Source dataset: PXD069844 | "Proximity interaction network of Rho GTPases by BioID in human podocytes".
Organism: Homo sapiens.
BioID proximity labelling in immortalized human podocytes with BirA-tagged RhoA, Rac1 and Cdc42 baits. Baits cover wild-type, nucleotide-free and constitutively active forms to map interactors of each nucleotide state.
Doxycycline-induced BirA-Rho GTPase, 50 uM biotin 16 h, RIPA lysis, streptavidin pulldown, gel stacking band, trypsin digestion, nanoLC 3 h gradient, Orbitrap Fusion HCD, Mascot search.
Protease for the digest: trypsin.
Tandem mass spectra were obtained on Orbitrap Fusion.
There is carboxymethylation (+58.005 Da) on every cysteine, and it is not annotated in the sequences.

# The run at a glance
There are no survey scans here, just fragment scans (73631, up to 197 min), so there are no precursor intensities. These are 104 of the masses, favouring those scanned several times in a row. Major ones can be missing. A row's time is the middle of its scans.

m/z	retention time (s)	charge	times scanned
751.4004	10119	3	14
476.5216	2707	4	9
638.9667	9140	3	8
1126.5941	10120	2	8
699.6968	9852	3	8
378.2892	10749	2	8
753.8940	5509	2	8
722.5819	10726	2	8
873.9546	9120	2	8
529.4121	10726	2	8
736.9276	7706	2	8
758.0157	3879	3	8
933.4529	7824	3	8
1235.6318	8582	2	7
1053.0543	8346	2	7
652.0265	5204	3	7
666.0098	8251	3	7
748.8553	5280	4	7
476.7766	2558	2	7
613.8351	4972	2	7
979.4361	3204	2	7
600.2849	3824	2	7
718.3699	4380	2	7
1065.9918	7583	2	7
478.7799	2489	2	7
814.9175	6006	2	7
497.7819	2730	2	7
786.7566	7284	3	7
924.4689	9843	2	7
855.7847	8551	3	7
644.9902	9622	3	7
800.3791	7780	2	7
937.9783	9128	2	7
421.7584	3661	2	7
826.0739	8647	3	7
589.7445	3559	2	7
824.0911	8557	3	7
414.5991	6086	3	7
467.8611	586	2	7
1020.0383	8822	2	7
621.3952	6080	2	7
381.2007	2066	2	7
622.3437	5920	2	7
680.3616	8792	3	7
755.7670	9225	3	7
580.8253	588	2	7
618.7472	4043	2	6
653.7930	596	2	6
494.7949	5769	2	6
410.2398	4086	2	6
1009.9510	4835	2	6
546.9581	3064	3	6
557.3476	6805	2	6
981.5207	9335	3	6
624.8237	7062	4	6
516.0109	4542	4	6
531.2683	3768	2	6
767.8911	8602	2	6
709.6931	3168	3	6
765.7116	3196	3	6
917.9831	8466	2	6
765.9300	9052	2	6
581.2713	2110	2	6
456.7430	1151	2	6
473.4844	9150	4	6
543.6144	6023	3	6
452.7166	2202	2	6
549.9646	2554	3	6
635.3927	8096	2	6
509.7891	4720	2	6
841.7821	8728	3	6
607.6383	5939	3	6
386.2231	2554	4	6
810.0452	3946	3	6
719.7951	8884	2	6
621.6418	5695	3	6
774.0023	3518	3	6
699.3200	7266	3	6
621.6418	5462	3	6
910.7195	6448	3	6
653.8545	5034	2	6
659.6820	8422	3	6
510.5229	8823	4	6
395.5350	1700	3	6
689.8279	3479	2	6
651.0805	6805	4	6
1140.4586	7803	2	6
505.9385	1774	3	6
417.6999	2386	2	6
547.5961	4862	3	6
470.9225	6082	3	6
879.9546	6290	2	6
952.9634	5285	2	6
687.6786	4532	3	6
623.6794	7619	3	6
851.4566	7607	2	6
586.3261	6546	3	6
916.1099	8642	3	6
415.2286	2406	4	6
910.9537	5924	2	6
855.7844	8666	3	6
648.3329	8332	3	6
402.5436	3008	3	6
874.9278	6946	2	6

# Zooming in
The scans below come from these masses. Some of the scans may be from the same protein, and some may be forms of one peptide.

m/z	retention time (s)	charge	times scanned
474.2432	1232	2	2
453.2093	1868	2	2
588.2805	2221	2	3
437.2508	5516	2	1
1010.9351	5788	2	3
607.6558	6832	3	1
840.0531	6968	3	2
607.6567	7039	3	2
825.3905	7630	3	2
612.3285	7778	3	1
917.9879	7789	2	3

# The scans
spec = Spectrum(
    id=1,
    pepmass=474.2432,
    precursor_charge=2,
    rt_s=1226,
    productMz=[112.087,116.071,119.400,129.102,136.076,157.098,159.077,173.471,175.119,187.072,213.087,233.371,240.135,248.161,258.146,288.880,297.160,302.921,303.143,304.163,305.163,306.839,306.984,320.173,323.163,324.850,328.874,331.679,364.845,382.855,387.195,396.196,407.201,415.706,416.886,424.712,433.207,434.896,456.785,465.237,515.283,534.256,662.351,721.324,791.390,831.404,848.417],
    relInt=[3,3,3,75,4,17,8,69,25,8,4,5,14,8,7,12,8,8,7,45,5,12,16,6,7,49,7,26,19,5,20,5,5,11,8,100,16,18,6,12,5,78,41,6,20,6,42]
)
Candidate peptides:
  VGEKTEER	0.99
What each peak is: y1 +R (175.119); y2 +E (304.163); y3 +E (433.207); y4 +T (534.256); y5 +K (662.351); y5(2+) (331.679); y6 +E (791.390); y6(2+) (396.196); y7 +G (848.417); y7(2+) (424.712); b2 +VG (157.098); b5 +EKT (515.283); b5(2+) (258.146); y5-NH3(2+) (323.163); y6-H2O(2+) (387.195); y7-H2O(2+) (415.706); a2 (129.102); prec-H2O(2+) (465.237); int GE-CO (159.077); int GE (187.072); imm R-NH3 (112.087)

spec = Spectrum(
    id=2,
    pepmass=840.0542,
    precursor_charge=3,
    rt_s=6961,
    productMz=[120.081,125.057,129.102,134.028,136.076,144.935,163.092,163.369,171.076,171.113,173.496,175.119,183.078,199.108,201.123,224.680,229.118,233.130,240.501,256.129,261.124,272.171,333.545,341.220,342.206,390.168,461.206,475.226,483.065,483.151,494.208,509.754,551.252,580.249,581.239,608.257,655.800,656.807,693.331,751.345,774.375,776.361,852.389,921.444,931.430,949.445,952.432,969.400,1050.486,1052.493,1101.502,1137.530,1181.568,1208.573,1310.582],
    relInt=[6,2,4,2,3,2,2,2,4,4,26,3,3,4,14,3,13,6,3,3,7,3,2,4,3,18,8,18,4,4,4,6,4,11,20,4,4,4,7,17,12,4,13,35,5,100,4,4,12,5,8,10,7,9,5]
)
Candidate peptides:
  DILK(fo)EM(ox)FPYEASTPTGISASCR	0.65
  (fo)-DILKEM(ox)FPYEASTPTGISASCR	0.20
The fragments leave the site open.
What each peak is, taking the likeliest candidate: y1 +R (175.119); y4 +ASC (494.208); y5 +S (581.239); y7 +GI (751.345); y8 +T (852.389); y9 +P (949.445); y9(2+) (475.226); y10 +T (1050.486); y11 +S (1137.530); y12 +A (1208.573); b2 +DI (229.118); b3 +L (342.206); b6 +K(fo)EM(ox) (774.375); b7 +F (921.444); b8(2+) +P (509.754); b9 +Y (1181.568); b10 +E (1310.582); b10(2+) (655.800); y9-H2O (931.430); b13-H2O(2+) (776.361); a2 (201.123); int GI (171.113); int TP (199.108); int PY-CO (233.130); int PTG (256.129); int PY (261.124); int PYE (390.168); int PYEA (461.206); int K(fo)EM(ox)F (580.249); imm F (120.081); imm Y (136.076)

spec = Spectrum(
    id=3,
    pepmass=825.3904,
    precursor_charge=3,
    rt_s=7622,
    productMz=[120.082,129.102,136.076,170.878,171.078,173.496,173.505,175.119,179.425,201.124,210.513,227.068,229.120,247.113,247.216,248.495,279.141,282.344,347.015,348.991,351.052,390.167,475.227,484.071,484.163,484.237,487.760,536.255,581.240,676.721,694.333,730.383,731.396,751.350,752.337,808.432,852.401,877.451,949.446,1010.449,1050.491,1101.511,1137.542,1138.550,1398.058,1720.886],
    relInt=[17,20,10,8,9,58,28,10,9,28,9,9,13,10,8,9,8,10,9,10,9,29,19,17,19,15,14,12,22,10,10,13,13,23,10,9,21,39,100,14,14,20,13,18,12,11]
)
Candidate peptides:
  DILKEMFPYEASTPTGISASCR	0.99
What each peak is: y1 +R (175.119); y5 (581.240); y6 +I (694.333); y7 +G (751.350); y8 +T (852.401); y9 +P (949.446); y9(2+) (475.227); y10 +T (1050.491); y11 +S (1137.542); b2 +DI (229.120); b6 (730.383); b7 +F (877.451); b8(2+) +P (487.760); a2 (201.124); int PYE (390.167); int KEMF (536.255); imm F (120.082); imm Y (136.076)

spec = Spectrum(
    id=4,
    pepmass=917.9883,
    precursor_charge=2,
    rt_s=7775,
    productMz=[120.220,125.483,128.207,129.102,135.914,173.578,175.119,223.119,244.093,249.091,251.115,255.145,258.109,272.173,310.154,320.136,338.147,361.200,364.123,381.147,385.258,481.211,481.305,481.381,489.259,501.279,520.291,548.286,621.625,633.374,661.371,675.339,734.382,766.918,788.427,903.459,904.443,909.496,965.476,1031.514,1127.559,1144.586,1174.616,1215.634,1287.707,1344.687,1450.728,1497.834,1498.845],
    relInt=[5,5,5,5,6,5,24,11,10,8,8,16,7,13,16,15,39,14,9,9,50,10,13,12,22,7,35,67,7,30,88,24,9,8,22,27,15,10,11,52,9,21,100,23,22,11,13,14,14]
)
Candidate peptides:
  (ac)-HASPILPITEFSDIPR	0.85
What each peak is: y1 +R (175.119); y2 +P (272.173); y3 +I (385.258); y6 +FSD (734.382); y10 (1174.616); y11 +L (1287.707); y13 +PI (1497.834); b2 +(ac)-HA (251.115); b3 +S (338.147); b5 +PI (548.286); b6 +L (661.371); b13 (1450.728); y2-NH3 (255.145); b3-H2O (320.136); a2 (223.119); a3 (310.154); a5 (520.291); a6 (633.374); int PITEFS (675.339); y13 isotope (1498.845)

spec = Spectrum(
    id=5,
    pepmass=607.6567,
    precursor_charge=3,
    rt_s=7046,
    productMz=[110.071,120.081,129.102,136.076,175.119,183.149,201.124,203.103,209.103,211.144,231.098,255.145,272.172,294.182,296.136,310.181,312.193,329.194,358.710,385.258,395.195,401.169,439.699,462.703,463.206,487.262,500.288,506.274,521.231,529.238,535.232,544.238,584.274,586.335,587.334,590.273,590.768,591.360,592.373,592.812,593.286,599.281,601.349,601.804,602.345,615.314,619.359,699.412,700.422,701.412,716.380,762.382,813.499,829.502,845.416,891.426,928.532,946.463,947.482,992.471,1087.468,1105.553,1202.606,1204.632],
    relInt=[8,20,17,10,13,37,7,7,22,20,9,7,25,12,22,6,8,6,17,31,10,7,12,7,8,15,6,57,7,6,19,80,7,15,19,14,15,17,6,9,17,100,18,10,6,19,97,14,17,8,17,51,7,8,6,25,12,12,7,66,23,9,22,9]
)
Relative to scan 4, the neutral mass is about 14.01 Da lighter. Recurring here: scan 4's y1, y2 and y3.
Candidate peptides:
  HASPILPITEFS(fo)DIPR	0.90
What each peak is: y1 +R (175.119); y2 +P (272.172); y3 +I (385.258); y4 +D (500.288); y5 +S(fo) (615.314); y6 +F (762.382); y7 +E (891.426); y8 +T (992.471); y9 +I (1105.553); y10 +P (1202.606); y10(2+) (601.804); b2 +HA (209.103); b3 +S (296.136); b5 +PI (506.274); b6 +L (619.359); b6(2+) (310.181); b7(2+) +P (358.710); b8 +I (829.502); y2-NH3 (255.145); y10-H2O(2+) (592.812); y10-NH3(2+) (593.286); b6-H2O (601.349); a6 (591.360); int PI-CO (183.149); int TE-CO (203.103); int PI (211.144); int TE (231.098); int PIT-H2O (294.182); int PIT (312.193); imm H (110.071); imm F (120.081)

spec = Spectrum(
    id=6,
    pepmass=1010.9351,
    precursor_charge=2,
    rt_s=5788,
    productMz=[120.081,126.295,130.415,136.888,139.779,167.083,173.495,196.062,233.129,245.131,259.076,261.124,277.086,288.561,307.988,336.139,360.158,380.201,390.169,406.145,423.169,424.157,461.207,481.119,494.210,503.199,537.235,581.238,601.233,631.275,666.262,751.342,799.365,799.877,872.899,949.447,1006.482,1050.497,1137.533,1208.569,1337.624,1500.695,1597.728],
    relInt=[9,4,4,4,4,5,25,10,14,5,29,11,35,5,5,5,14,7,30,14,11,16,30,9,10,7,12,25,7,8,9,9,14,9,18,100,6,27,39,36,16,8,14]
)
Against scan 3, this peptide measures about 453.29 Da lighter. Shared peaks include scan 3's y5, y7, y9, y10 and y11. Shifted by that mass: scan 3's b6 to 277.086 (b2 here), b7 to 424.157 (b3 here).
Candidate peptides:
  EM(ox)FPYEASTPTGISASCR	0.99
What each peak is: y2 +CR (336.139); y3 +S (423.169); y4 +A (494.210); y5 +S (581.238); y7 +GI (751.342); y9 +PT (949.447); y10 +T (1050.497); y11 +S (1137.533); y12 +A (1208.569); y13 +E (1337.624); y14 +Y (1500.695); y15 +P (1597.728); y15(2+) (799.365); y16(2+) +F (872.899); b2 +EM(ox) (277.086); b3 +F (424.157); b2-H2O (259.076); b3-CH4SO (360.158); b3-H2O (406.145); b4-H2O (503.199); b5-H2O (666.262); int PY-CO (233.129); int FP (245.131); int PY (261.124); int PYE (390.169); int PYEA (461.207); int FPYE (537.235); imm F (120.081)

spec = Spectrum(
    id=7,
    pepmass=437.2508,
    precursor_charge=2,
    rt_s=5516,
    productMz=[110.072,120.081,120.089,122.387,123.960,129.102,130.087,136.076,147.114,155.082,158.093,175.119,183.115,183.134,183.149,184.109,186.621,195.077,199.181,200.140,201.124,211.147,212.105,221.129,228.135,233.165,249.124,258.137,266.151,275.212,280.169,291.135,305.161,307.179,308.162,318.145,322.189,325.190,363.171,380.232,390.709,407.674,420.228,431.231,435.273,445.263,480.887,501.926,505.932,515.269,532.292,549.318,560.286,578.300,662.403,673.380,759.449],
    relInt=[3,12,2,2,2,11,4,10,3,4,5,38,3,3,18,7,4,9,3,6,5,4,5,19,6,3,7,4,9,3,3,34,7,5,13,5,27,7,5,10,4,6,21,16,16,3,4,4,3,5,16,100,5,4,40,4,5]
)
Candidate peptides:
  NPLNLFR	0.99
What each peak is: y1 +R (175.119); y2 +F (322.189); y3 +L (435.273); y4 +N (549.318); y5 +L (662.403); y6 +P (759.449); y6(2+) (380.232); b2 +NP (212.105); b3 +L (325.190); y1-NH3 (158.093); y2-NH3 (305.161); y4-NH3 (532.292); b2-NH3 (195.077); b3-H2O (307.179); b3-NH3 (308.162); a2 (184.109); int PL-CO (183.149); int LN-CO (200.140); int PL (211.147); int LN (228.135); imm F (120.081)

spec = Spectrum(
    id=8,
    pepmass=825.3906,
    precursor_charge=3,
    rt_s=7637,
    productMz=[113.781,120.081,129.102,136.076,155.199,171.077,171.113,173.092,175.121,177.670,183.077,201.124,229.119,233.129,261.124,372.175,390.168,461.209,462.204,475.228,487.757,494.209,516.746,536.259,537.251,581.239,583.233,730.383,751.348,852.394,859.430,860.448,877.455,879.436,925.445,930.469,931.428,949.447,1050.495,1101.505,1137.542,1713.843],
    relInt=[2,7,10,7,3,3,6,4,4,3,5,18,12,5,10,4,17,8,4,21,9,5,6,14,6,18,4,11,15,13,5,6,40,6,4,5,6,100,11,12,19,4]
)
The same precursor as scan 3 and at about the same time. Recurring here: scan 3's y1, y5, y7, y8, y9, y9(2+), y10 and y11.
Candidate peptides:
  DILKEMFPYEASTPTGISASCR	0.99
What each peak is: y1 +R (175.121); y4 +ASC (494.209); y5 +S (581.239); y7 +GI (751.348); y8 +T (852.394); y9 +P (949.447); y9(2+) (475.228); y10 +T (1050.495); y11 +S (1137.542); b2 +DI (229.119); b6 (730.383); b7 +F (877.455); b8(2+) +P (487.757); y9-H2O (931.428); y10-H2O(2+) (516.746); a2 (201.124); int GI (171.113); int PY-CO (233.129); int PY (261.124); int PYE (390.168); int PYEA (461.209); int KEMF (536.259); imm F (120.081); imm Y (136.076)

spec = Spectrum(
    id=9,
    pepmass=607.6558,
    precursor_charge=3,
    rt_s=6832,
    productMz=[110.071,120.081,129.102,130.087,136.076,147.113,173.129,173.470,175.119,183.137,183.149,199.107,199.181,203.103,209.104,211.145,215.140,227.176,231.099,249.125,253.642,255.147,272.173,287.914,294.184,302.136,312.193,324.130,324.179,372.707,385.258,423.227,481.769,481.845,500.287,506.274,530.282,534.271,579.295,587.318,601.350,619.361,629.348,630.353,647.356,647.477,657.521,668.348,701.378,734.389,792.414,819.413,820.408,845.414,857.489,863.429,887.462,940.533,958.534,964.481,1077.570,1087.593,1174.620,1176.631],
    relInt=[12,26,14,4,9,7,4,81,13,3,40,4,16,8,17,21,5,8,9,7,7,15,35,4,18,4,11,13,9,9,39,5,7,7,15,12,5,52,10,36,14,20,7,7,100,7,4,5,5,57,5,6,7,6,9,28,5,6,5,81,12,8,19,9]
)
The same precursor as scan 5, but 4 min earlier. A modification may sit on another residue here, which would move the fragments between the two sites. The peaks in common include that scan's b2, y1, y2, y3 and y4.
Candidate peptides:
  HAS(fo)PILPITEFSDIPR	0.85
What each peak is: y1 +R (175.119); y2 +P (272.173); y3 +I (385.258); y4 +D (500.287); y5 +S (587.318); y6 +F (734.389); y7 +E (863.429); y8 +T (964.481); y9 +I (1077.570); y10 +P (1174.620); b2 +HA (209.104); b3 +S(fo) (324.130); b5 +PI (534.271); b6 +L (647.356); b6(2+) (324.179); b7(2+) +P (372.707); b8 +I (857.489); b9 +T (958.534); b10 +E (1087.593); y2-NH3 (255.147); y7-H2O (845.414); y9-H2O(2+) (530.282); y10-NH3(2+) (579.295); b6-H2O (629.348); b9-H2O (940.533); a5 (506.274); a6 (619.361); int PI-CO (183.149); int IL-CO (199.181); int TE-CO (203.103); int PI (211.145); int IT (215.140); int IL (227.176); int TE (231.099); int PIT-H2O (294.184); int PIT (312.193); imm H (110.071); imm F (120.081)

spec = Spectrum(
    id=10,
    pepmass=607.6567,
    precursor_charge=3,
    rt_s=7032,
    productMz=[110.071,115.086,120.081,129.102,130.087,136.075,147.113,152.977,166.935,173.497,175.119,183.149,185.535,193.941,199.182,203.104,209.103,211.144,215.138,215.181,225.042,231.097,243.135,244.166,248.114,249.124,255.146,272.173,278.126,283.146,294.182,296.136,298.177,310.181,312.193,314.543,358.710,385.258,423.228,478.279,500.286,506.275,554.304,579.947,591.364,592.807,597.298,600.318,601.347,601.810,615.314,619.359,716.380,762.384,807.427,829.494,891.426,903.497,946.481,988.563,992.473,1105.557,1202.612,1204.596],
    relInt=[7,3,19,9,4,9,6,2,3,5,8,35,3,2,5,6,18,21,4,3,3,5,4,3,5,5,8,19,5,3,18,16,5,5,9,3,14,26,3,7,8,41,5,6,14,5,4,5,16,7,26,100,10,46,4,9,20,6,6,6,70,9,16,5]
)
The same precursor as scan 5 and at about the same time. Shared peaks include scan 5's y4, y5, y6, y7, y8, y9, y10 and y10(2+).
Candidate peptides:
  HASPILPITEFS(fo)DIPR	0.90
What each peak is: y1 +R (175.119); y2 +P (272.173); y3 +I (385.258); y4 +D (500.286); y5 +S(fo) (615.314); y6 +F (762.384); y7 +E (891.426); y8 +T (992.473); y9 +I (1105.557); y10 +P (1202.612); y10(2+) (601.810); b2 +HA (209.103); b3 +S (296.136); b5 +PI (506.275); b6 +L (619.359); b6(2+) (310.181); b7(2+) +P (358.710); b8 +I (829.494); y2-NH3 (255.146); y5-H2O (597.298); y10-H2O(2+) (592.807); b3-H2O (278.126); b6-H2O (601.347); a5 (478.279); a6 (591.364); int PI-CO (183.149); int TE-CO (203.104); int PI (211.144); int IT (215.138); int TE (231.097); int PIT-H2O (294.182); int SPI (298.177); int PIT (312.193); imm H (110.071); imm F (120.081)

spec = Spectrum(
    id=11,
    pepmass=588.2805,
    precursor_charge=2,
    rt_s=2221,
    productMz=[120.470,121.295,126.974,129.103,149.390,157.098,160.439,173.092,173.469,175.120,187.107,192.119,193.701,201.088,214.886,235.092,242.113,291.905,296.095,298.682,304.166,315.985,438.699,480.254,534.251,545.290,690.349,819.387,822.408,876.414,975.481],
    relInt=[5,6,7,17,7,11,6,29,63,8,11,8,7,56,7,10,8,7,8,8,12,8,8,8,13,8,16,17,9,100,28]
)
Compared with scan 1, this peptide measures about 228.07 Da heavier. Shared peaks include scan 1's y1, y2 and y4.
Candidate peptides:
  AEVGEK(fo)TEER	0.90
What each peak is: y1 +R (175.120); y2 +E (304.166); y4 +TE (534.251); y5 +K(fo) (690.349); y6 +E (819.387); y7 +G (876.414); y8 +V (975.481); b2 +AE (201.088); a2 (173.092); int VG-CO (129.103); int VG (157.098)

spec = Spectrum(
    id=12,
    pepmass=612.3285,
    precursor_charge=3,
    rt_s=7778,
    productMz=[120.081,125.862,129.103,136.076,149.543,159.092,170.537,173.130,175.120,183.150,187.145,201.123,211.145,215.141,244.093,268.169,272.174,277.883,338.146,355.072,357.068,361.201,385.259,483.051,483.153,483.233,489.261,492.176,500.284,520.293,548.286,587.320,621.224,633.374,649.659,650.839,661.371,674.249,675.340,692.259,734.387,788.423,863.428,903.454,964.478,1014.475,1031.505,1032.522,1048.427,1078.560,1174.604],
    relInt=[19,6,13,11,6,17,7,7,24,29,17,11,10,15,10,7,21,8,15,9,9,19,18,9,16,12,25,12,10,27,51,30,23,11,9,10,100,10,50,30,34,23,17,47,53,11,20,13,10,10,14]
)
Same neutral mass as scan 4, in a different charge state and at about the same time. Shared peaks include scan 4's b3, b5, b6, y1, y2, y3, y6 and y10.
Candidate peptides:
  (ac)-HASPILPITEFSDIPR	0.85
What each peak is: y1 +R (175.120); y2 +P (272.174); y3 +I (385.259); y4 +D (500.284); y5 +S (587.320); y6 +F (734.387); y7 +E (863.428); y8 +T (964.478); y10 +PI (1174.604); b3 +(ac)-HAS (338.146); b5 +PI (548.286); b6 +L (661.371); a5 (520.293); a6 (633.374); int PI-CO (183.150); int IT-CO (187.145); int PI (211.145); int IT (215.141); int PITEFS (675.340); imm F (120.081)

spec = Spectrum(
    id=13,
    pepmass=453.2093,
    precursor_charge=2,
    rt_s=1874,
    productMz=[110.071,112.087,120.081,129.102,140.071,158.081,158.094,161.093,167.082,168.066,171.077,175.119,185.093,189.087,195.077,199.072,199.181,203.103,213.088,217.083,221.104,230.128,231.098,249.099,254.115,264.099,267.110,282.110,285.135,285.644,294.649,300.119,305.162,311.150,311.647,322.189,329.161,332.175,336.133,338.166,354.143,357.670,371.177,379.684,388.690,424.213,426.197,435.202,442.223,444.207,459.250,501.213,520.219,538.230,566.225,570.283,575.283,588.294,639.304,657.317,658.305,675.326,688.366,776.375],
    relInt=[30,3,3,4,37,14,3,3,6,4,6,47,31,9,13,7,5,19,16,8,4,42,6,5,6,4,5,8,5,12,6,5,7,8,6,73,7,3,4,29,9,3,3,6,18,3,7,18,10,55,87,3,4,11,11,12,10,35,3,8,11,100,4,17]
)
Candidate peptides:
  ETSEHFR	0.99
What each peak is: y1 +R (175.119); y2 +F (322.189); y3 +H (459.250); y4 +E (588.294); y4(2+) (294.649); y5 +S (675.326); y5(2+) (338.166); y6 +T (776.375); y6(2+) (388.690); b2 +ET (231.098); y1-NH3 (158.094); y2-NH3 (305.162); y3-NH3 (442.223); y4-H2O (570.283); y4-H2O(2+) (285.644); y5-H2O (657.317); y5-NH3 (658.305); y5-H2O(2+) (329.161); y6-H2O(2+) (379.684); b2-H2O (213.088); b3-H2O (300.119); b5-H2O (566.225); a2 (203.103); prec-H2O(2+) (444.207); int TS-CO (161.093); int TS-H2O (171.077); int TS (189.087); int SE-H2O (199.072); int SE (217.083); int EH-H2O (249.099); int EH (267.110); int HF (285.135); int SEH-H2O (336.133); int SEH (354.143); int SEHF (501.213); imm H (110.071); imm R-NH3 (112.087); imm F (120.081)

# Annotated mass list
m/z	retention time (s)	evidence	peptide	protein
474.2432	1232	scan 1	VGEKTEER	TMPO
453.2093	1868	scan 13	ETSEHFR	TMPO
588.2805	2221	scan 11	AEVGEK(fo)TEER	TMPO
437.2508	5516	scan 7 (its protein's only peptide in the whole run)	NPLNLFR	ST7 (or a close relative) (rests on one peptide)
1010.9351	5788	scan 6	EM(ox)FPYEASTPTGISASCR	TMPO
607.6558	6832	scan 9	HAS(fo)PILPITEFSDIPR	TMPO
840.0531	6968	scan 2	DILK(fo)EM(ox)FPYEASTPTGISASCR (site uncertain)	TMPO
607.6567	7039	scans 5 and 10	HASPILPITEFS(fo)DIPR	TMPO
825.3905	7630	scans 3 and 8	DILKEMFPYEASTPTGISASCR	TMPO
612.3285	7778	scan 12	(ac)-HASPILPITEFSDIPR	TMPO
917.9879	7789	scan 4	(ac)-HASPILPITEFSDIPR	TMPO

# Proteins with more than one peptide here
- Scans 1, 2, 3, 4, 5, 6, 8, 9, 10, 11, 12 and 13: 6 peptides of Lamina-associated polypeptide 2, isoforms beta/gamma (TMPO, P42167). These scans cover residues 263-269, 304-319, 329-338 and 343-364 of its 454 residues.